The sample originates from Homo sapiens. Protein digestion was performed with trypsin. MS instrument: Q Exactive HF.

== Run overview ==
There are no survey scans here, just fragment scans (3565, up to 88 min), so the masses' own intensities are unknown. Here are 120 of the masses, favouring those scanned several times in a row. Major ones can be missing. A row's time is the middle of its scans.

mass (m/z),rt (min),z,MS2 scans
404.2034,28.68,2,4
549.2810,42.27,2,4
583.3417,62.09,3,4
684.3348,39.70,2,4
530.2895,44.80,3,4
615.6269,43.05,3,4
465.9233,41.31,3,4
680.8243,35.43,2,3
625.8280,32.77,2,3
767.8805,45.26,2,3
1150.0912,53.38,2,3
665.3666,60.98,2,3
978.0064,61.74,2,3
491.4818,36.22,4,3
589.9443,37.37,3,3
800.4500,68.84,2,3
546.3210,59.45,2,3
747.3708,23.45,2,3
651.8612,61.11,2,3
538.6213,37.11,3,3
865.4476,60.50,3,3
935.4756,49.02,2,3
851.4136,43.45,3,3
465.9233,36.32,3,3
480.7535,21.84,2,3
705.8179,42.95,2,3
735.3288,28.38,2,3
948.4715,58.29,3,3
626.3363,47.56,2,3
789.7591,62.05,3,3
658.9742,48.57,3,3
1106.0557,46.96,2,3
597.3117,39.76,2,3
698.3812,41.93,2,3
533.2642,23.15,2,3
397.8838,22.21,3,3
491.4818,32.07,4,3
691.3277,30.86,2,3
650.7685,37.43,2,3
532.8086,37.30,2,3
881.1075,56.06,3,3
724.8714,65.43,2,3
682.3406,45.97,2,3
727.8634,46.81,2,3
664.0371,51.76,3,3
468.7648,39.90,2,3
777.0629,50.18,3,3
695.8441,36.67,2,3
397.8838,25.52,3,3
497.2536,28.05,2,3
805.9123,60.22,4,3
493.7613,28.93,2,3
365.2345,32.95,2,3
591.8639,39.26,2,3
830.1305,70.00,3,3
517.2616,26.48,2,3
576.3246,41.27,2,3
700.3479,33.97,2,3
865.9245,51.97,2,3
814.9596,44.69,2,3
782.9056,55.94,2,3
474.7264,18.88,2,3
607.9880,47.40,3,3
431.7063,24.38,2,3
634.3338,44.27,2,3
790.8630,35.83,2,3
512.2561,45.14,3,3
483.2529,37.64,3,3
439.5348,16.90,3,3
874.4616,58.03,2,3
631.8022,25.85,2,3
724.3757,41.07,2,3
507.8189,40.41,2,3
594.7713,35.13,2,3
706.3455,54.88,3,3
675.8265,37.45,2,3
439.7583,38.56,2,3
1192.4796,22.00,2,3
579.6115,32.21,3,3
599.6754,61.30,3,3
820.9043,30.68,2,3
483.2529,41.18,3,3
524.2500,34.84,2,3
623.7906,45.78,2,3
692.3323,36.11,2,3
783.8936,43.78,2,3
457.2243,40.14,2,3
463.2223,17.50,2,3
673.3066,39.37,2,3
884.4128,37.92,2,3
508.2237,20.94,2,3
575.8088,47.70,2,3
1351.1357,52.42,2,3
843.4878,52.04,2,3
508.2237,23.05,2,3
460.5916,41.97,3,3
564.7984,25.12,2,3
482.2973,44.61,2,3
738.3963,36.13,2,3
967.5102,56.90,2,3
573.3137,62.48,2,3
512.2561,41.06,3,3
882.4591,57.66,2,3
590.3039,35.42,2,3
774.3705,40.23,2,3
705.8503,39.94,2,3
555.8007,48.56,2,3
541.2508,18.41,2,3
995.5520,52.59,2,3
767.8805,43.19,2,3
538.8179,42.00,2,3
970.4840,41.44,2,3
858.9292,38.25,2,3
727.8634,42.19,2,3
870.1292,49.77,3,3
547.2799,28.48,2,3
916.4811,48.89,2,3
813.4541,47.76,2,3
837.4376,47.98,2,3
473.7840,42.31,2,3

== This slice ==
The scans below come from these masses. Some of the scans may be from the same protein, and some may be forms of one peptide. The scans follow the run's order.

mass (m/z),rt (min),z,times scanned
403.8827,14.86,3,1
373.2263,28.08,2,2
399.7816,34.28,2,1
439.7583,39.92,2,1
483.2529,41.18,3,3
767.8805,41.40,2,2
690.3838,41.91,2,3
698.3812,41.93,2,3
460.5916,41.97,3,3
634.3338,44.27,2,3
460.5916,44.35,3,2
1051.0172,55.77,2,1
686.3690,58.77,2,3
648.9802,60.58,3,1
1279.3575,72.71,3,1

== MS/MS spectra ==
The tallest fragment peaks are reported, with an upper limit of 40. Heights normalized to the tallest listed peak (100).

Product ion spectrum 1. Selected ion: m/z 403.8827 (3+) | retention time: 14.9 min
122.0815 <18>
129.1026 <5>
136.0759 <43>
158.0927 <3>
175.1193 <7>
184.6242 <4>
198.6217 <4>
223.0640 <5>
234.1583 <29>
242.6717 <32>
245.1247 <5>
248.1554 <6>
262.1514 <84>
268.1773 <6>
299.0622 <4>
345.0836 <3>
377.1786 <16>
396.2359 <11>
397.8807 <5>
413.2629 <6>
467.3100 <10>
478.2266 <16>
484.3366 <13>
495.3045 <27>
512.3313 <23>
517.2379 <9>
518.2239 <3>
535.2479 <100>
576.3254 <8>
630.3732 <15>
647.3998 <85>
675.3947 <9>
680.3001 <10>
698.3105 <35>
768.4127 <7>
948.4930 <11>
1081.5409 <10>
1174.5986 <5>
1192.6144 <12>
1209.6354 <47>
Candidate peptides:
1) KRQVYGTDSR, secure
Source protein: Inactive serine protease 35 (PRSS35, Q8N3Z0)
Explained peaks:
122.0815 <18> [unassigned]
129.1026 <5> [unassigned]
136.0759 <43> [Y immonium]
158.0927 <3> [y1-NH3]
175.1193 <7> [y1]
184.6242 <4> [unassigned]
198.6217 <4> [b3-NH3 2+]
223.0640 <5> [unassigned]
234.1583 <29> [unassigned]
242.6717 <32> [unassigned]
245.1247 <5> [y2-NH3]
248.1554 <6> [b4-NH3 2+]
262.1514 <84> [y2]
268.1773 <6> [b2-NH3]
299.0622 <4> [unassigned]
345.0836 <3> [unassigned]
377.1786 <16> [y3]
396.2359 <11> [b3-NH3]
397.8807 <5> [parent-H2O 3+]
413.2629 <6> [b3]
467.3100 <10> [unassigned]
478.2266 <16> [y4]
484.3366 <13> [a4]
495.3045 <27> [b4-NH3]
512.3313 <23> [b4]
517.2379 <9> [y5-H2O]
518.2239 <3> [y5-NH3]
535.2479 <100> [y5]
576.3254 <8> [unassigned]
630.3732 <15> [unassigned]
647.3998 <85> [a5]
675.3947 <9> [b5]
680.3001 <10> [y6-H2O]
698.3105 <35> [y6]
768.4127 <7> [unassigned]
948.4930 <11> [b8]
1081.5409 <10> [y9]
1174.5986 <5> [unassigned]
1192.6144 <12> [unassigned]
1209.6354 <47> [parent]

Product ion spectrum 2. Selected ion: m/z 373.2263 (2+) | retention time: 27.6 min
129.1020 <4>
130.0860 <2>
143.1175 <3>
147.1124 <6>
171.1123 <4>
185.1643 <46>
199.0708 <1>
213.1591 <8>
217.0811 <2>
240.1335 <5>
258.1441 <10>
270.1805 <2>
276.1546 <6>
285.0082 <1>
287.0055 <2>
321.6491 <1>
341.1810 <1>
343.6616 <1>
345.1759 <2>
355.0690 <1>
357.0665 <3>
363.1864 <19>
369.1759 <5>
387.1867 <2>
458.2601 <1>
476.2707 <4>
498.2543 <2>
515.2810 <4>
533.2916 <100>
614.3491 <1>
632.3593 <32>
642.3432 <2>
Candidate peptides:
1) LVLSGEK, probable
Source protein: Glutamate--cysteine ligase catalytic subunit (GCLC, P48506) (or a close relative)
Explained peaks:
129.1020 <4> [y1-H2O]
130.0860 <2> [y1-NH3]
143.1175 <3> [unassigned]
147.1124 <6> [y1]
171.1123 <4> [unassigned]
185.1643 <46> [a2]
199.0708 <1> [unassigned]
213.1591 <8> [b2]
217.0811 <2> [unassigned]
240.1335 <5> [unassigned]
258.1441 <10> [y2-H2O]
270.1805 <2> [unassigned]
276.1546 <6> [y2]
285.0082 <1> [unassigned]
287.0055 <2> [unassigned]
321.6491 <1> [unassigned]
341.1810 <1> [unassigned]
343.6616 <1> [unassigned]
345.1759 <2> [unassigned]
355.0690 <1> [unassigned]
357.0665 <3> [unassigned]
363.1864 <19> [unassigned]
369.1759 <5> [unassigned]
387.1867 <2> [internal LSGE]
458.2601 <1> [unassigned]
476.2707 <4> [unassigned]
498.2543 <2> [unassigned]
515.2810 <4> [y5-H2O]
533.2916 <100> [y5]
614.3491 <1> [y6-H2O]
632.3593 <32> [y6]
642.3432 <2> [unassigned]

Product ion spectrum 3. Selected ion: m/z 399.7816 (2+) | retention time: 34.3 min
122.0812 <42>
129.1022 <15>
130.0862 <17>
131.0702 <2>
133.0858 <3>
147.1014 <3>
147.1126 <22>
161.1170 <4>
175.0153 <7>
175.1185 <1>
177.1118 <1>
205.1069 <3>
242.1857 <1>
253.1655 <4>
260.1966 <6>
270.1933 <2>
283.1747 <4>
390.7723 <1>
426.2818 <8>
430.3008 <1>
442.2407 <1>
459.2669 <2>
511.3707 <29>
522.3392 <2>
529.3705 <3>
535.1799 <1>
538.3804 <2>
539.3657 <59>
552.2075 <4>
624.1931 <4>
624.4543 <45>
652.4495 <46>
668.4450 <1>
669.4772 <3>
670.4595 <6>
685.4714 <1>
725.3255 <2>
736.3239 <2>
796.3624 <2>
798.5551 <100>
Candidate peptides:
1) LRVGLLK, secure
Source protein: Inactive serine protease 35 (PRSS35, Q8N3Z0)
Explained peaks:
122.0812 <42> [unassigned]
129.1022 <15> [y1-H2O]
130.0862 <17> [y1-NH3]
131.0702 <2> [unassigned]
133.0858 <3> [unassigned]
147.1014 <3> [unassigned]
147.1126 <22> [y1]
161.1170 <4> [unassigned]
175.0153 <7> [unassigned]
175.1185 <1> [unassigned]
177.1118 <1> [unassigned]
205.1069 <3> [unassigned]
242.1857 <1> [y2-H2O]
253.1655 <4> [b2-NH3]
260.1966 <6> [y2]
270.1933 <2> [b2]
283.1747 <4> [unassigned]
390.7723 <1> [parent-H2O 2+]
426.2818 <8> [b4]
430.3008 <1> [y4]
442.2407 <1> [unassigned]
459.2669 <2> [unassigned]
511.3707 <29> [a5]
522.3392 <2> [b5-NH3]
529.3705 <3> [y5]
535.1799 <1> [unassigned]
538.3804 <2> [unassigned]
539.3657 <59> [b5]
552.2075 <4> [unassigned]
624.1931 <4> [unassigned]
624.4543 <45> [a6]
652.4495 <46> [b6]
668.4450 <1> [y6-NH3]
669.4772 <3> [unassigned]
670.4595 <6> [unassigned]
685.4714 <1> [y6]
725.3255 <2> [unassigned]
736.3239 <2> [unassigned]
796.3624 <2> [unassigned]
798.5551 <100> [parent]

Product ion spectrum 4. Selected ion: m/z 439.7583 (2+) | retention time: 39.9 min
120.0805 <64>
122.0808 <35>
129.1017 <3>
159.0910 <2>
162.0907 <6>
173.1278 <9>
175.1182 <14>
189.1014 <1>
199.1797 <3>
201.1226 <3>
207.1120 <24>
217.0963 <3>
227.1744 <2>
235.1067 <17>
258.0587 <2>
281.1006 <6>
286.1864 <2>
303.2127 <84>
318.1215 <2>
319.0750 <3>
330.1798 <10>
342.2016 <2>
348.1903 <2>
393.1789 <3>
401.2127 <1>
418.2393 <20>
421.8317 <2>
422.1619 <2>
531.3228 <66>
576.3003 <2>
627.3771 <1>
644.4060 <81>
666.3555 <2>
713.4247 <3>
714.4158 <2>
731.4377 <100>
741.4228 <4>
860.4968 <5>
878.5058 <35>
Candidate peptides:
1) FSILDKR, secure
Source protein: Inactive serine protease 35 (PRSS35, Q8N3Z0)
Explained peaks:
120.0805 <64> [F immonium]
122.0808 <35> [unassigned]
129.1017 <3> [unassigned]
159.0910 <2> [unassigned]
162.0907 <6> [unassigned]
173.1278 <9> [internal SI-CO]
175.1182 <14> [y1]
189.1014 <1> [unassigned]
199.1797 <3> [internal IL-CO]
201.1226 <3> [internal SI]
207.1120 <24> [a2]
217.0963 <3> [b2-H2O]
227.1744 <2> [internal IL]
235.1067 <17> [b2]
258.0587 <2> [unassigned]
281.1006 <6> [unassigned]
286.1864 <2> [y2-NH3]
303.2127 <84> [y2]
318.1215 <2> [unassigned]
319.0750 <3> [unassigned]
330.1798 <10> [b3-H2O]
342.2016 <2> [internal ILD]
348.1903 <2> [b3]
393.1789 <3> [unassigned]
401.2127 <1> [y3-NH3]
418.2393 <20> [y3]
421.8317 <2> [unassigned]
422.1619 <2> [unassigned]
531.3228 <66> [y4]
576.3003 <2> [b5]
627.3771 <1> [y5-NH3]
644.4060 <81> [y5]
666.3555 <2> [unassigned]
713.4247 <3> [y6-H2O]
714.4158 <2> [y6-NH3]
731.4377 <100> [y6]
741.4228 <4> [unassigned]
860.4968 <5> [unassigned]
878.5058 <35> [parent]

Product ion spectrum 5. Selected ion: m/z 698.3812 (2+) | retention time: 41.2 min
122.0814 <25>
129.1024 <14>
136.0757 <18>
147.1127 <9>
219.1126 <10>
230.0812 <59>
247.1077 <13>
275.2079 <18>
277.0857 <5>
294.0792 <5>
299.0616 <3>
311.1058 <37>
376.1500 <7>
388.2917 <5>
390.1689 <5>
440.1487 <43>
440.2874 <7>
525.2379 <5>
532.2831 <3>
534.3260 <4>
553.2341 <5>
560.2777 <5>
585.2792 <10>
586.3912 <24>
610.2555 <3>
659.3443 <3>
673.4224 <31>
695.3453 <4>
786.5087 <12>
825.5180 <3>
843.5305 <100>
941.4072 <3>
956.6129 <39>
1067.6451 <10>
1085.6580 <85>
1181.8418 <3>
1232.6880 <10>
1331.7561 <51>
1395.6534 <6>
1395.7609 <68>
Candidate peptides:
1) YM(+15.99)ELGISPTIKK, secure
Source protein: Inactive serine protease 35 (PRSS35, Q8N3Z0)
Explained peaks:
122.0814 <25> [unassigned]
129.1024 <14> [y1-H2O]
136.0757 <18> [Y immonium]
147.1127 <9> [y1]
219.1126 <10> [unassigned]
230.0812 <59> [unassigned]
247.1077 <13> [b2-CH4SO]
275.2079 <18> [y2]
277.0857 <5> [internal M(+15.99)E]
294.0792 <5> [unassigned]
299.0616 <3> [unassigned]
311.1058 <37> [b2]
376.1500 <7> [b3-CH4SO]
388.2917 <5> [y3]
390.1689 <5> [internal M(+15.99)EL]
440.1487 <43> [b3]
440.2874 <7> [internal PTIK]
525.2379 <5> [a4]
532.2831 <3> [unassigned]
534.3260 <4> [y10-H2O 2+]
553.2341 <5> [b4]
560.2777 <5> [unassigned]
585.2792 <10> [unassigned]
586.3912 <24> [y5]
610.2555 <3> [b5]
659.3443 <3> [b6-CH4SO]
673.4224 <31> [y6]
695.3453 <4> [unassigned]
786.5087 <12> [y7]
825.5180 <3> [y8-H2O]
843.5305 <100> [y8]
941.4072 <3> [unassigned]
956.6129 <39> [y9]
1067.6451 <10> [y10-H2O]
1085.6580 <85> [y10]
1181.8418 <3> [unassigned]
1232.6880 <10> [y11]
1331.7561 <51> [unassigned]
1395.6534 <6> [unassigned]
1395.7609 <68> [parent]

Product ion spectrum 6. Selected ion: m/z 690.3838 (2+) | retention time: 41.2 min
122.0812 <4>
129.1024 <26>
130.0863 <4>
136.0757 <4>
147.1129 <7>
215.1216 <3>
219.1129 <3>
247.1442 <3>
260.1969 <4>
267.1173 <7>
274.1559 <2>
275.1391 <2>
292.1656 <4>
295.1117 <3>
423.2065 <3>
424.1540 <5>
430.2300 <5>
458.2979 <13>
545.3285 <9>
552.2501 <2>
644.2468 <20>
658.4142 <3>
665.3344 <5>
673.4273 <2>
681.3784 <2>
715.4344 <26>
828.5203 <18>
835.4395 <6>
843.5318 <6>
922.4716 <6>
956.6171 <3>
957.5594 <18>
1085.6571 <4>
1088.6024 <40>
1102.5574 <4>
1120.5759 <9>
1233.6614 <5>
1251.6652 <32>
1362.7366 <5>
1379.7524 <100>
Candidate peptides:
1) KYMELGISPTIK, secure
Source protein: Inactive serine protease 35 (PRSS35, Q8N3Z0)
Explained peaks:
122.0812 <4> [unassigned]
129.1024 <26> [y1-H2O]
130.0863 <4> [y1-NH3]
136.0757 <4> [Y immonium]
147.1129 <7> [y1]
215.1216 <3> [unassigned]
219.1129 <3> [unassigned]
247.1442 <3> [unassigned]
260.1969 <4> [y2]
267.1173 <7> [internal YM-CO]
274.1559 <2> [b2-H2O]
275.1391 <2> [b2-NH3]
292.1656 <4> [b2]
295.1117 <3> [internal YM]
423.2065 <3> [b3]
424.1540 <5> [internal YME]
430.2300 <5> [unassigned]
458.2979 <13> [y4]
545.3285 <9> [y5]
552.2501 <2> [b4]
644.2468 <20> [unassigned]
658.4142 <3> [y6]
665.3344 <5> [b5]
673.4273 <2> [unassigned]
681.3784 <2> [parent-H2O 2+]
715.4344 <26> [y7]
828.5203 <18> [y8]
835.4395 <6> [b7]
843.5318 <6> [unassigned]
922.4716 <6> [b8]
956.6171 <3> [unassigned]
957.5594 <18> [y9]
1085.6571 <4> [unassigned]
1088.6024 <40> [y10]
1102.5574 <4> [b10-H2O]
1120.5759 <9> [b10]
1233.6614 <5> [b11]
1251.6652 <32> [y11]
1362.7366 <5> [unassigned]
1379.7524 <100> [unassigned]

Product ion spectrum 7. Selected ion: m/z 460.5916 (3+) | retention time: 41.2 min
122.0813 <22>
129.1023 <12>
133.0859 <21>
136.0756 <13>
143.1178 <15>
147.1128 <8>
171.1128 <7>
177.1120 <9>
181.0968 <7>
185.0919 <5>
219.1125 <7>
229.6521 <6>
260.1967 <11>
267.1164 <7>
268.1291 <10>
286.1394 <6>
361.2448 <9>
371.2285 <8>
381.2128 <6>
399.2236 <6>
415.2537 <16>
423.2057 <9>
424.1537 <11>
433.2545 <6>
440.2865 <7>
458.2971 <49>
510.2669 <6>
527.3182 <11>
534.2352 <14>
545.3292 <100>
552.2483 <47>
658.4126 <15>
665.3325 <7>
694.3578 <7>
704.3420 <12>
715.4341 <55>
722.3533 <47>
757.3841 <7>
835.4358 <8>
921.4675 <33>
The same neutral mass as scan 6, in a different charge state and at about the same time. The peaks in common include scan 6's b5, b7, y1, y2, y4, y5, y6 and y7.
Candidate peptides:
1) KYMELGISPTIK, secure
Source protein: Inactive serine protease 35 (PRSS35, Q8N3Z0)
Explained peaks:
122.0813 <22> [unassigned]
129.1023 <12> [y1-H2O]
133.0859 <21> [unassigned]
136.0756 <13> [Y immonium]
143.1178 <15> [internal LG-CO]
147.1128 <8> [y1]
171.1128 <7> [internal LG]
177.1120 <9> [unassigned]
181.0968 <7> [unassigned]
185.0919 <5> [internal SP]
219.1125 <7> [unassigned]
229.6521 <6> [y4 2+]
260.1967 <11> [y2]
267.1164 <7> [unassigned]
268.1291 <10> [internal SPT-H2O]
286.1394 <6> [internal SPT]
361.2448 <9> [y3]
371.2285 <8> [internal LGIS]
381.2128 <6> [unassigned]
399.2236 <6> [internal ISPT]
415.2537 <16> [unassigned]
423.2057 <9> [b3]
424.1537 <11> [internal YME]
433.2545 <6> [unassigned]
440.2865 <7> [y4-H2O]
458.2971 <49> [y4]
510.2669 <6> [b9 2+]
527.3182 <11> [y5-H2O]
534.2352 <14> [b4-H2O]
545.3292 <100> [y5]
552.2483 <47> [b4]
658.4126 <15> [y6]
665.3325 <7> [b5]
694.3578 <7> [a6]
704.3420 <12> [b6-H2O]
715.4341 <55> [y7]
722.3533 <47> [b6]
757.3841 <7> [unassigned]
835.4358 <8> [b7]
921.4675 <33> [unassigned]

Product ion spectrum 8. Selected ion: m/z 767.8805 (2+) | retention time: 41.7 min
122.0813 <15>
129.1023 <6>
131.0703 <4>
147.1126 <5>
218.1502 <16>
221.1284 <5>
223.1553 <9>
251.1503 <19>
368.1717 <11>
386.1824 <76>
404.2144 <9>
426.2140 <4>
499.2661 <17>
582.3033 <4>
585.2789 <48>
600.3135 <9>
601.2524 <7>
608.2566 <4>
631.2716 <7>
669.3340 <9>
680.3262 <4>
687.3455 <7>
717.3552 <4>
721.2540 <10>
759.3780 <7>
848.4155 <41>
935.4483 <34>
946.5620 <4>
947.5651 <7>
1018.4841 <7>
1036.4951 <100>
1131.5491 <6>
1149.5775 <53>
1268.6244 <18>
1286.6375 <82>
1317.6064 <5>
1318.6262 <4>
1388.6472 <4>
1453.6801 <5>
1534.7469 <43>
Candidate peptides:
1) TFHLTSPAFEADAK, secure
Source protein: Inactive serine protease 35 (PRSS35, Q8N3Z0)
Explained peaks:
122.0813 <15> [unassigned]
129.1023 <6> [y1-H2O]
131.0703 <4> [unassigned]
147.1126 <5> [y1]
218.1502 <16> [y2]
221.1284 <5> [a2]
223.1553 <9> [internal HL-CO]
251.1503 <19> [internal HL]
368.1717 <11> [b3-H2O]
386.1824 <76> [b3]
404.2144 <9> [y4]
426.2140 <4> [unassigned]
499.2661 <17> [b4]
582.3033 <4> [b5-H2O]
585.2789 <48> [unassigned]
600.3135 <9> [b5]
601.2524 <7> [unassigned]
608.2566 <4> [unassigned]
631.2716 <7> [internal PAFEAD]
669.3340 <9> [b6-H2O]
680.3262 <4> [y6]
687.3455 <7> [b6]
717.3552 <4> [y13 2+]
721.2540 <10> [unassigned]
759.3780 <7> [unassigned]
848.4155 <41> [y8]
935.4483 <34> [y9]
946.5620 <4> [unassigned]
947.5651 <7> [unassigned]
1018.4841 <7> [y10-H2O]
1036.4951 <100> [y10]
1131.5491 <6> [b10]
1149.5775 <53> [y11]
1268.6244 <18> [y12-H2O]
1286.6375 <82> [y12]
1317.6064 <5> [b12]
1318.6262 <4> [unassigned]
1388.6472 <4> [b13]
1453.6801 <5> [unassigned]
1534.7469 <43> [parent]

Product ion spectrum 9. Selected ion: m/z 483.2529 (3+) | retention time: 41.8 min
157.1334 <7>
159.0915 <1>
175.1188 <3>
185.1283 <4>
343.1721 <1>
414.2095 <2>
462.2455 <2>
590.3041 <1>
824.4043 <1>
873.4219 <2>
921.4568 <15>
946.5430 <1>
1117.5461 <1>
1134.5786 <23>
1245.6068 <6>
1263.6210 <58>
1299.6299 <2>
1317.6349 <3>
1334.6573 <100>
Candidate peptides:
1) IAEGRPSFQWTR, secure
Source protein: Inactive serine protease 35 (PRSS35, Q8N3Z0)
Explained peaks:
157.1334 <7> [a2]
159.0915 <1> [W immonium]
175.1188 <3> [y1]
185.1283 <4> [b2]
343.1721 <1> [internal EGR]
414.2095 <2> [internal AEGR]
462.2455 <2> [y3]
590.3041 <1> [y4]
824.4043 <1> [y6]
873.4219 <2> [unassigned]
921.4568 <15> [y7]
946.5430 <1> [unassigned]
1117.5461 <1> [y9-NH3]
1134.5786 <23> [y9]
1245.6068 <6> [y10-H2O]
1263.6210 <58> [y10]
1299.6299 <2> [unassigned]
1317.6349 <3> [y11-NH3]
1334.6573 <100> [y11]

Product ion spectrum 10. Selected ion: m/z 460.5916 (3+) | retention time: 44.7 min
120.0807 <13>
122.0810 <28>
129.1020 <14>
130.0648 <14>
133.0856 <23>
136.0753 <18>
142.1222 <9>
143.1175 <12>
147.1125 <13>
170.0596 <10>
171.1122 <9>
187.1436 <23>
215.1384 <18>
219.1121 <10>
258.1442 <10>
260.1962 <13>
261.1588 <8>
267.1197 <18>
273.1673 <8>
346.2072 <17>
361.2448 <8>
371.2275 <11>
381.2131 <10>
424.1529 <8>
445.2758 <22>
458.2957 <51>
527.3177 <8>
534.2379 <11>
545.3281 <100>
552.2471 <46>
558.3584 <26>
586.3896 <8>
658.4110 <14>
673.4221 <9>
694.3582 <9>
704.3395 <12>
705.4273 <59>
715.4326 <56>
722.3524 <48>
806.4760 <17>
The same precursor as scan 7, but 3 min later. Shared peaks include that scan's b6, y1, y2, y3, y4, y5, y6 and y7.
Candidate peptides:
1) KYMELGISPTIK, secure
Source protein: Inactive serine protease 35 (PRSS35, Q8N3Z0)
Explained peaks:
120.0807 <13> [unassigned]
122.0810 <28> [unassigned]
129.1020 <14> [y1-H2O]
130.0648 <14> [unassigned]
133.0856 <23> [unassigned]
136.0753 <18> [Y immonium]
142.1222 <9> [unassigned]
143.1175 <12> [internal LG-CO]
147.1125 <13> [y1]
170.0596 <10> [unassigned]
171.1122 <9> [internal LG]
187.1436 <23> [internal TI-CO]
215.1384 <18> [internal TI]
219.1121 <10> [unassigned]
258.1442 <10> [internal GIS]
260.1962 <13> [y2]
261.1588 <8> [unassigned]
267.1197 <18> [unassigned]
273.1673 <8> [y5 2+]
346.2072 <17> [unassigned]
361.2448 <8> [y3]
371.2275 <11> [internal LGIS]
381.2131 <10> [unassigned]
424.1529 <8> [internal YME]
445.2758 <22> [unassigned]
458.2957 <51> [y4]
527.3177 <8> [y5-H2O]
534.2379 <11> [b4-H2O]
545.3281 <100> [y5]
552.2471 <46> [b4]
558.3584 <26> [unassigned]
586.3896 <8> [unassigned]
658.4110 <14> [y6]
673.4221 <9> [unassigned]
694.3582 <9> [a6]
704.3395 <12> [b6-H2O]
705.4273 <59> [unassigned]
715.4326 <56> [y7]
722.3524 <48> [b6]
806.4760 <17> [unassigned]

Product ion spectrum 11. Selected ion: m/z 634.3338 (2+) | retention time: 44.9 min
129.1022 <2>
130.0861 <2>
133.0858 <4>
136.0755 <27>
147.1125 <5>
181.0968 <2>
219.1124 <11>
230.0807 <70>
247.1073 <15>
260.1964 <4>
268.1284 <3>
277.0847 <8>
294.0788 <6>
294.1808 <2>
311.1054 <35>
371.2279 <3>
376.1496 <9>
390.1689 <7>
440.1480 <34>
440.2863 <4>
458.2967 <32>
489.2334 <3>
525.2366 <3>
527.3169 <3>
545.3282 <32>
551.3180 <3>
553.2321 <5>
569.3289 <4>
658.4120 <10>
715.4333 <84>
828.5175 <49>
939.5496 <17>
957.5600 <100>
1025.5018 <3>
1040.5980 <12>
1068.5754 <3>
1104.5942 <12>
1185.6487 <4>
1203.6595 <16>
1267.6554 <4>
Compared with scan 5, this peptide measures about 128.09 Da lighter. The peaks in common include that scan's b2, b3, b4 and y1. Shifted by that mass: that scan's y3 to 260.1964 (y2 here), y5 to 458.2967 (y4 here), y6 to 545.3282 (y5 here), y7 to 658.4120 (y6 here), y8 to 715.4333 (y7 here).
Candidate peptides:
1) YM(+15.99)ELGISPTIK, secure
Source protein: Inactive serine protease 35 (PRSS35, Q8N3Z0)
Explained peaks:
129.1022 <2> [y1-H2O]
130.0861 <2> [y1-NH3]
133.0858 <4> [unassigned]
136.0755 <27> [Y immonium]
147.1125 <5> [y1]
181.0968 <2> [unassigned]
219.1124 <11> [unassigned]
230.0807 <70> [unassigned]
247.1073 <15> [b2-CH4SO]
260.1964 <4> [y2]
268.1284 <3> [unassigned]
277.0847 <8> [internal M(+15.99)E]
294.0788 <6> [unassigned]
294.1808 <2> [unassigned]
311.1054 <35> [b2]
371.2279 <3> [internal LGIS]
376.1496 <9> [b3-CH4SO]
390.1689 <7> [internal M(+15.99)EL]
440.1480 <34> [b3]
440.2863 <4> [y4-H2O]
458.2967 <32> [y4]
489.2334 <3> [b4-CH4SO]
525.2366 <3> [a4]
527.3169 <3> [y5-H2O]
545.3282 <32> [y5]
551.3180 <3> [unassigned]
553.2321 <5> [b4]
569.3289 <4> [unassigned]
658.4120 <10> [y6]
715.4333 <84> [y7]
828.5175 <49> [y8]
939.5496 <17> [y9-H2O]
957.5600 <100> [y9]
1025.5018 <3> [unassigned]
1040.5980 <12> [y10-CH4SO]
1068.5754 <3> [unassigned]
1104.5942 <12> [y10]
1185.6487 <4> [unassigned]
1203.6595 <16> [unassigned]
1267.6554 <4> [parent]

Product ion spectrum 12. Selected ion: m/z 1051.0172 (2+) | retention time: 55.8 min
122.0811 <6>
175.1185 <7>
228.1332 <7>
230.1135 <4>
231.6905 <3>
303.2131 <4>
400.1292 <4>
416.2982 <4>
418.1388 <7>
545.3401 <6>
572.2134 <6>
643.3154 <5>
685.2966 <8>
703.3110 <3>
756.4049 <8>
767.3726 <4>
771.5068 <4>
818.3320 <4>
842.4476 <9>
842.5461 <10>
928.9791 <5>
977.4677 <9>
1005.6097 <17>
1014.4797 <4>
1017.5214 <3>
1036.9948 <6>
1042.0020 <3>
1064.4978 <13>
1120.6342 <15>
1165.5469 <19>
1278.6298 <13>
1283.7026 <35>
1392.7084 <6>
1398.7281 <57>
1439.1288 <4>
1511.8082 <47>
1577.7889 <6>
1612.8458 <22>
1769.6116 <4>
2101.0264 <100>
Candidate peptides:
1) GGMGDATLDYDYALLELKR, secure
Source protein: Inactive serine protease 35 (PRSS35, Q8N3Z0)
Explained peaks:
122.0811 <6> [unassigned]
175.1185 <7> [y1]
228.1332 <7> [unassigned]
230.1135 <4> [unassigned]
231.6905 <3> [unassigned]
303.2131 <4> [y2]
400.1292 <4> [b5-H2O]
416.2982 <4> [y3]
418.1388 <7> [b5]
545.3401 <6> [y4]
572.2134 <6> [b7-H2O]
643.3154 <5> [unassigned]
685.2966 <8> [b8-H2O]
703.3110 <3> [b8]
756.4049 <8> [y12 2+]
767.3726 <4> [unassigned]
771.5068 <4> [y6]
818.3320 <4> [b9]
842.4476 <9> [y14 2+]
842.5461 <10> [y7]
928.9791 <5> [unassigned]
977.4677 <9> [unassigned]
1005.6097 <17> [y8]
1014.4797 <4> [unassigned]
1017.5214 <3> [unassigned]
1036.9948 <6> [unassigned]
1042.0020 <3> [parent-H2O 2+]
1064.4978 <13> [unassigned]
1120.6342 <15> [y9]
1165.5469 <19> [unassigned]
1278.6298 <13> [unassigned]
1283.7026 <35> [y10]
1392.7084 <6> [unassigned]
1398.7281 <57> [y11]
1439.1288 <4> [unassigned]
1511.8082 <47> [y12]
1577.7889 <6> [unassigned]
1612.8458 <22> [y13]
1769.6116 <4> [unassigned]
2101.0264 <100> [parent]

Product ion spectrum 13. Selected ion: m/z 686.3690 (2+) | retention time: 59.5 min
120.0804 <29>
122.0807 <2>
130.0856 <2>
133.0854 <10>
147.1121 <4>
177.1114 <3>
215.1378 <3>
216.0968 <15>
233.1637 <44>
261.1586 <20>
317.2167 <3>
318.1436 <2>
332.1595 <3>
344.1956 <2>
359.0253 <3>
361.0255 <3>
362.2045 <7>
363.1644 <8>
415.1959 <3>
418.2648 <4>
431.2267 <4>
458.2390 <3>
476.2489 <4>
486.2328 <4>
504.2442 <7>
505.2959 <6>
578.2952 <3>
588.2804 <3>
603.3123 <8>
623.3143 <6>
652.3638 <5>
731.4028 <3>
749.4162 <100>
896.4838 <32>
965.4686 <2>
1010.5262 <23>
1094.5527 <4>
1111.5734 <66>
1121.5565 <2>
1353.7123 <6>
Candidate peptides:
1) FLTNFPFSTAVK, secure
Source protein: Inactive serine protease 35 (PRSS35, Q8N3Z0)
Explained peaks:
120.0804 <29> [F immonium]
122.0807 <2> [unassigned]
130.0856 <2> [y1-NH3]
133.0854 <10> [unassigned]
147.1121 <4> [y1]
177.1114 <3> [unassigned]
215.1378 <3> [internal LT]
216.0968 <15> [internal TN]
233.1637 <44> [a2]
261.1586 <20> [b2]
317.2167 <3> [y3]
318.1436 <2> [unassigned]
332.1595 <3> [internal PFS]
344.1956 <2> [b3-H2O]
359.0253 <3> [unassigned]
361.0255 <3> [unassigned]
362.2045 <7> [b3]
363.1644 <8> [internal TNF]
415.1959 <3> [unassigned]
418.2648 <4> [y4]
431.2267 <4> [unassigned]
458.2390 <3> [b4-H2O]
476.2489 <4> [b4]
486.2328 <4> [unassigned]
504.2442 <7> [internal PFSTA]
505.2959 <6> [y5]
578.2952 <3> [unassigned]
588.2804 <3> [unassigned]
603.3123 <8> [internal PFSTAV]
623.3143 <6> [b5]
652.3638 <5> [y6]
731.4028 <3> [y7-H2O]
749.4162 <100> [y7]
896.4838 <32> [y8]
965.4686 <2> [unassigned]
1010.5262 <23> [y9]
1094.5527 <4> [y10-NH3]
1111.5734 <66> [y10]
1121.5565 <2> [unassigned]
1353.7123 <6> [unassigned]

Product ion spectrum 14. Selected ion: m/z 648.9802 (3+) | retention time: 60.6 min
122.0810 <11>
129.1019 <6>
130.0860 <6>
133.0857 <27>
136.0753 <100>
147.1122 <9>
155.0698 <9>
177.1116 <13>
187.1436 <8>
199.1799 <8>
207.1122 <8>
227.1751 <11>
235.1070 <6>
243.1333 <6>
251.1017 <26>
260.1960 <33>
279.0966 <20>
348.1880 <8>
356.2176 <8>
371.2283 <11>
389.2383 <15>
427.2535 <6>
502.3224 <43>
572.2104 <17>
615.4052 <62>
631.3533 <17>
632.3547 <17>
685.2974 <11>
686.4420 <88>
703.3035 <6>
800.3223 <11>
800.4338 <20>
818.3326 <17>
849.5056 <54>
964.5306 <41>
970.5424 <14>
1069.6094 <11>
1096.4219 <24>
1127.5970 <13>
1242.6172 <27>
Compared with scan 12, this peptide measures about 156.10 Da lighter. Recurring here: that scan's b8 and b9. Shifted by that mass: that scan's y2 to 147.1122 (y1 here), y3 to 260.1960 (y2 here), y4 to 389.2383 (y3 here), y6 to 615.4052 (y5 here), y7 to 686.4420 (y6 here).
Candidate peptides:
1) GGMGDATLDYDYALLELK, secure
Source protein: Inactive serine protease 35 (PRSS35, Q8N3Z0)
Explained peaks:
122.0810 <11> [unassigned]
129.1019 <6> [y1-H2O]
130.0860 <6> [y1-NH3]
133.0857 <27> [unassigned]
136.0753 <100> [Y immonium]
147.1122 <9> [y1]
155.0698 <9> [unassigned]
177.1116 <13> [unassigned]
187.1436 <8> [unassigned]
199.1799 <8> [internal LL-CO]
207.1122 <8> [internal YA-CO]
227.1751 <11> [internal LL]
235.1070 <6> [internal YA]
243.1333 <6> [internal LE]
251.1017 <26> [internal DY-CO]
260.1960 <33> [y2]
279.0966 <20> [internal DY]
348.1880 <8> [internal YAL]
356.2176 <8> [internal LLE]
371.2283 <11> [y3-H2O]
389.2383 <15> [y3]
427.2535 <6> [internal ALLE]
502.3224 <43> [y4]
572.2104 <17> [b7-H2O]
615.4052 <62> [y5]
631.3533 <17> [unassigned]
632.3547 <17> [unassigned]
685.2974 <11> [b8-H2O]
686.4420 <88> [y6]
703.3035 <6> [b8]
800.3223 <11> [b9-H2O]
800.4338 <20> [unassigned]
818.3326 <17> [b9]
849.5056 <54> [y7]
964.5306 <41> [y8]
970.5424 <14> [unassigned]
1069.6094 <11> [unassigned]
1096.4219 <24> [b11]
1127.5970 <13> [y9]
1242.6172 <27> [y10]

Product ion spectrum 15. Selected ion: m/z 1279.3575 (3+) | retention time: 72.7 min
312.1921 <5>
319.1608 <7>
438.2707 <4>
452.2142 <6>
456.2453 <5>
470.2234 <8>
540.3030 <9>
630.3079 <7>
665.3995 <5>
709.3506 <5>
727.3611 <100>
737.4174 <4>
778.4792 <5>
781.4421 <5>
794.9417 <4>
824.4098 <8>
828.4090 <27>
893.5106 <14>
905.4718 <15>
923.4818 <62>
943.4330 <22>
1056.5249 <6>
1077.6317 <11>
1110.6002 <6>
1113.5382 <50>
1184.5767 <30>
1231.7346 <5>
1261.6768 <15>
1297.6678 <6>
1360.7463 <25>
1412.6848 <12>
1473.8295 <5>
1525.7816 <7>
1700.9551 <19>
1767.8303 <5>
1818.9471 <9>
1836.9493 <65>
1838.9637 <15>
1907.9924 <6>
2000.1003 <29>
Candidate peptides:
1) GPSVEPGSIVPQIVLNIDLAPTILDIAGLDTPPDVDGK, secure
Source protein: Extracellular sulfatase Sulf-1 (SULF1, Q8IWU6)
Explained peaks:
312.1921 <5> [internal PTI]
319.1608 <7> [y3]
438.2707 <4> [internal IVPQ]
452.2142 <6> [b5-H2O]
456.2453 <5> [internal LNID]
470.2234 <8> [b5]
540.3030 <9> [internal PTILD]
630.3079 <7> [y6]
665.3995 <5> [internal PQIVLN]
709.3506 <5> [y7-H2O]
727.3611 <100> [y7]
737.4174 <4> [unassigned]
778.4792 <5> [unassigned]
781.4421 <5> [unassigned]
794.9417 <4> [unassigned]
824.4098 <8> [b9]
828.4090 <27> [y8]
893.5106 <14> [unassigned]
905.4718 <15> [b10-H2O]
923.4818 <62> [b10]
943.4330 <22> [y9]
1056.5249 <6> [y10]
1077.6317 <11> [unassigned]
1110.6002 <6> [unassigned]
1113.5382 <50> [y11]
1184.5767 <30> [y12]
1231.7346 <5> [unassigned]
1261.6768 <15> [b13]
1297.6678 <6> [y13]
1360.7463 <25> [b14]
1412.6848 <12> [y14]
1473.8295 <5> [b15]
1525.7816 <7> [y15]
1700.9551 <19> [b17]
1767.8303 <5> [unassigned]
1818.9471 <9> [y18-H2O]
1836.9493 <65> [y18]
1838.9637 <15> [unassigned]
1907.9924 <6> [y19]
2000.1003 <29> [b20]

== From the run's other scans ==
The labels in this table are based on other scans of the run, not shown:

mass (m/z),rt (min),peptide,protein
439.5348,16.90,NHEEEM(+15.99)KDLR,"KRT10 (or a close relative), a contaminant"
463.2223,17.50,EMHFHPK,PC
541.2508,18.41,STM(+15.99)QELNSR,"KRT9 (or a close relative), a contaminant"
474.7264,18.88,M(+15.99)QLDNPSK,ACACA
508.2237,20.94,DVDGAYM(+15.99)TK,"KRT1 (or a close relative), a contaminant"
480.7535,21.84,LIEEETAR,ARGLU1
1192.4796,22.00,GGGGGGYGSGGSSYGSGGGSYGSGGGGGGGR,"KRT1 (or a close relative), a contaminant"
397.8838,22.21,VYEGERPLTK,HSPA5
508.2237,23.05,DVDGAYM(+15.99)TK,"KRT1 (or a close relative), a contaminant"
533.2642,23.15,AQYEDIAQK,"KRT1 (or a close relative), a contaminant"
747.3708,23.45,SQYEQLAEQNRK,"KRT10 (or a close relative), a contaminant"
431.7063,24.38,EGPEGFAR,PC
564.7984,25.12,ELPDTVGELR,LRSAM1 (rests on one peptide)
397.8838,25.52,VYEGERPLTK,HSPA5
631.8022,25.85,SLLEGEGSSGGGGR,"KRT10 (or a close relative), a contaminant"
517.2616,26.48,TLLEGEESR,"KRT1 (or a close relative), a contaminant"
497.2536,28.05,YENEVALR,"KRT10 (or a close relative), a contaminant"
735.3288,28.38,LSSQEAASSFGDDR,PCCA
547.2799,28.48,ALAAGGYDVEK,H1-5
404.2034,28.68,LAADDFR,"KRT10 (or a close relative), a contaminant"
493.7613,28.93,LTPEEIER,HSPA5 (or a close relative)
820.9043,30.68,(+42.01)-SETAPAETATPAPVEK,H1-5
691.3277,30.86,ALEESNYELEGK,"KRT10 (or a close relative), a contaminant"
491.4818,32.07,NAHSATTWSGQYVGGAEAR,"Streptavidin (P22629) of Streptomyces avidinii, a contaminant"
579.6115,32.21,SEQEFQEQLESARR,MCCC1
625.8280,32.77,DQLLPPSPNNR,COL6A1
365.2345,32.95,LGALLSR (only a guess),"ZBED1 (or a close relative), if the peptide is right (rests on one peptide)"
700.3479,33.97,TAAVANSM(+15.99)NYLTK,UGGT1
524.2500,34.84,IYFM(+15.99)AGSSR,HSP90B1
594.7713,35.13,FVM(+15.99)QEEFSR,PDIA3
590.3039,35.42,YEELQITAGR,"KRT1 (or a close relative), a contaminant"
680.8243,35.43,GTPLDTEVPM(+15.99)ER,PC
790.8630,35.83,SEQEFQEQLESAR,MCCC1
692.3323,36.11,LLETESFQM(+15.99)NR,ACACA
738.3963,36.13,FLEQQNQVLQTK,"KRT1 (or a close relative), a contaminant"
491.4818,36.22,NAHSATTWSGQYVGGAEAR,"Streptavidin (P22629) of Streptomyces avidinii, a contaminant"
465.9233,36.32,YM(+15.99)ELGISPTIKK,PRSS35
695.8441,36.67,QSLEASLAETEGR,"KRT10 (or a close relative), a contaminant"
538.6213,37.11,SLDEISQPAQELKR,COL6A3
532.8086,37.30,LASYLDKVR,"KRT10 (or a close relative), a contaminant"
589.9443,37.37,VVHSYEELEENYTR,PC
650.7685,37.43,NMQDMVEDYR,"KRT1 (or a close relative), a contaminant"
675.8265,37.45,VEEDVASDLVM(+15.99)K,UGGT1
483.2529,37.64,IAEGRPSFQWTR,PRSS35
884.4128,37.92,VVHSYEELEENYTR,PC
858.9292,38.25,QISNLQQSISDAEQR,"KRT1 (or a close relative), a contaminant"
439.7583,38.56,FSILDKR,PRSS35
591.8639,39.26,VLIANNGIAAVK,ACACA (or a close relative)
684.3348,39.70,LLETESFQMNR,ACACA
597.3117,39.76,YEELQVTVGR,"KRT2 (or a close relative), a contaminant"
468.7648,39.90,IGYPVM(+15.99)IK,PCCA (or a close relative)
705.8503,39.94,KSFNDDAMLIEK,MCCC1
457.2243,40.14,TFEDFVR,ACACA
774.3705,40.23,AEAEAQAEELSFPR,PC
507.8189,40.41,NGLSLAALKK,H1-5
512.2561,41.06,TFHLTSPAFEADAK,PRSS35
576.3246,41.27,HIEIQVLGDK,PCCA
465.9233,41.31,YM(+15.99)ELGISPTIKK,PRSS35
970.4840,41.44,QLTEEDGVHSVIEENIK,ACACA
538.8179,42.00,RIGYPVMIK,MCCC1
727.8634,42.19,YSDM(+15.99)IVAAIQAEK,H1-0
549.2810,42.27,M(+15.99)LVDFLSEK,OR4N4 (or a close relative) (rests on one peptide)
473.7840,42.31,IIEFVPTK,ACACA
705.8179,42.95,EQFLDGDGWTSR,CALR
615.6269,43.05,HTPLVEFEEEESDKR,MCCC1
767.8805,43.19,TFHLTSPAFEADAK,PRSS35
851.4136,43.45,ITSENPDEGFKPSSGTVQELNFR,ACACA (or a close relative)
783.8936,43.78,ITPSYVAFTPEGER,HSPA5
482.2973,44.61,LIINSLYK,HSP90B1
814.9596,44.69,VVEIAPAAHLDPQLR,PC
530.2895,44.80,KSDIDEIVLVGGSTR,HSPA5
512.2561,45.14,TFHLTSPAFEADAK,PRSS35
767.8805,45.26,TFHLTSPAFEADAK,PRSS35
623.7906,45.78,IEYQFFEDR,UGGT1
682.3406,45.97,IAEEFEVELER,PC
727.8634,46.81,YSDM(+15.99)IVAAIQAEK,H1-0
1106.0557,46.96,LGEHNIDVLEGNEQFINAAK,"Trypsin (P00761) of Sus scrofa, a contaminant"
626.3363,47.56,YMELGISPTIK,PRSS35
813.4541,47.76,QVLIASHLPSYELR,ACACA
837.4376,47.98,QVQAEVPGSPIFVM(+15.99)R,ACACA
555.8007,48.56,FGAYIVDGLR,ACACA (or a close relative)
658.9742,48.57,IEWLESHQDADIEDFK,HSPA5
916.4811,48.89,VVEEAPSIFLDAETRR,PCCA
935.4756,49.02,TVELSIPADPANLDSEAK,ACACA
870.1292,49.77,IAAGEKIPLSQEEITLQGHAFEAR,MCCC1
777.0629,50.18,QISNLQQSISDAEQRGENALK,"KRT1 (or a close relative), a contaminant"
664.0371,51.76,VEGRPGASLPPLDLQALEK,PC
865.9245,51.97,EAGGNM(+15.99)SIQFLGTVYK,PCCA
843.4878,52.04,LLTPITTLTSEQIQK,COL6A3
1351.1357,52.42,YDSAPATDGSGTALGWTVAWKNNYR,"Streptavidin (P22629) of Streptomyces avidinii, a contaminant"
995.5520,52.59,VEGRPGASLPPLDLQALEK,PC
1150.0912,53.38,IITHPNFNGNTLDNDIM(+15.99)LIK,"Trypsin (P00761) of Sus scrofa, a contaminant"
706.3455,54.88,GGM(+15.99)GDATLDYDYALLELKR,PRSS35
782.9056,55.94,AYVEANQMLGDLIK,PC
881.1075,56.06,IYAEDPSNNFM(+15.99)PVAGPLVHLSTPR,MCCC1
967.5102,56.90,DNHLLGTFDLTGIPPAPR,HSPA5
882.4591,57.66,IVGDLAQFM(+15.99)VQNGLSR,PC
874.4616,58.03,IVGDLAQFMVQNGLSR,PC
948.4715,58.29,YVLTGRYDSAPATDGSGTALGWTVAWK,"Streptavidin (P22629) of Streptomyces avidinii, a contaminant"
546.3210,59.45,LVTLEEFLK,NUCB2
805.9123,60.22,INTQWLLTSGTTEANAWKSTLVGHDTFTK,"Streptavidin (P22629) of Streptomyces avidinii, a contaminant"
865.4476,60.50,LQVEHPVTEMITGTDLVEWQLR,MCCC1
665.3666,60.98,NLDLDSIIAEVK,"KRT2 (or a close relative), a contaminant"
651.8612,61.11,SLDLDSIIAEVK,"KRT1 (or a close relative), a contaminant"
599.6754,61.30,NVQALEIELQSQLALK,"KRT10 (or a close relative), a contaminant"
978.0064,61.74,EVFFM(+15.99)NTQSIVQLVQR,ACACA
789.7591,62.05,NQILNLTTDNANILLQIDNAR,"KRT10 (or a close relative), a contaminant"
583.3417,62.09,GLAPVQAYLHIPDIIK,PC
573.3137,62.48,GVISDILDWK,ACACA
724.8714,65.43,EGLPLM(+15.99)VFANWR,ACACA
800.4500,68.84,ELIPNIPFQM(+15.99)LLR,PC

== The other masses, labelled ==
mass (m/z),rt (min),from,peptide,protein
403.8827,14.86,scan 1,KRQVYGTDSR,PRSS35
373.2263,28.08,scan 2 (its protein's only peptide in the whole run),LVLSGEK,GCLC (or a close relative) (rests on one peptide)
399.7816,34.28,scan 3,LRVGLLK,PRSS35
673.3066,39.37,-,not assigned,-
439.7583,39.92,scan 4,FSILDKR,PRSS35
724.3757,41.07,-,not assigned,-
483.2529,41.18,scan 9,IAEGRPSFQWTR,PRSS35
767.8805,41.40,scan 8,TFHLTSPAFEADAK,PRSS35
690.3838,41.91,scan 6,KYMELGISPTIK,PRSS35
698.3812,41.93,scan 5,YM(+15.99)ELGISPTIKK,PRSS35
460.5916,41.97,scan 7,KYMELGISPTIK,PRSS35
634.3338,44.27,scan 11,YM(+15.99)ELGISPTIK,PRSS35
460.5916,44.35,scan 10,KYMELGISPTIK,PRSS35
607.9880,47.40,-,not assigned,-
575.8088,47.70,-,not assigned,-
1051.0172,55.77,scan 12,GGMGDATLDYDYALLELKR,PRSS35
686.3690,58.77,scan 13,FLTNFPFSTAVK,PRSS35
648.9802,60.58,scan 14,GGMGDATLDYDYALLELK,PRSS35
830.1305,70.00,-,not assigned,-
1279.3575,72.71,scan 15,GPSVEPGSIVPQIVLNIDLAPTILDIAGLDTPPDVDGK,SULF1

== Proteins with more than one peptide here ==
- Scans 1, 3, 4, 5, 6, 7, 8, 9, 10, 11, 12, 13 and 14: 11 peptides of Inactive serine protease 35 (PRSS35, Q8N3Z0). These scans cover residues 42-55, 121-149, 184-190, 242-253, 266-284 and 289-301 of its 413 residues.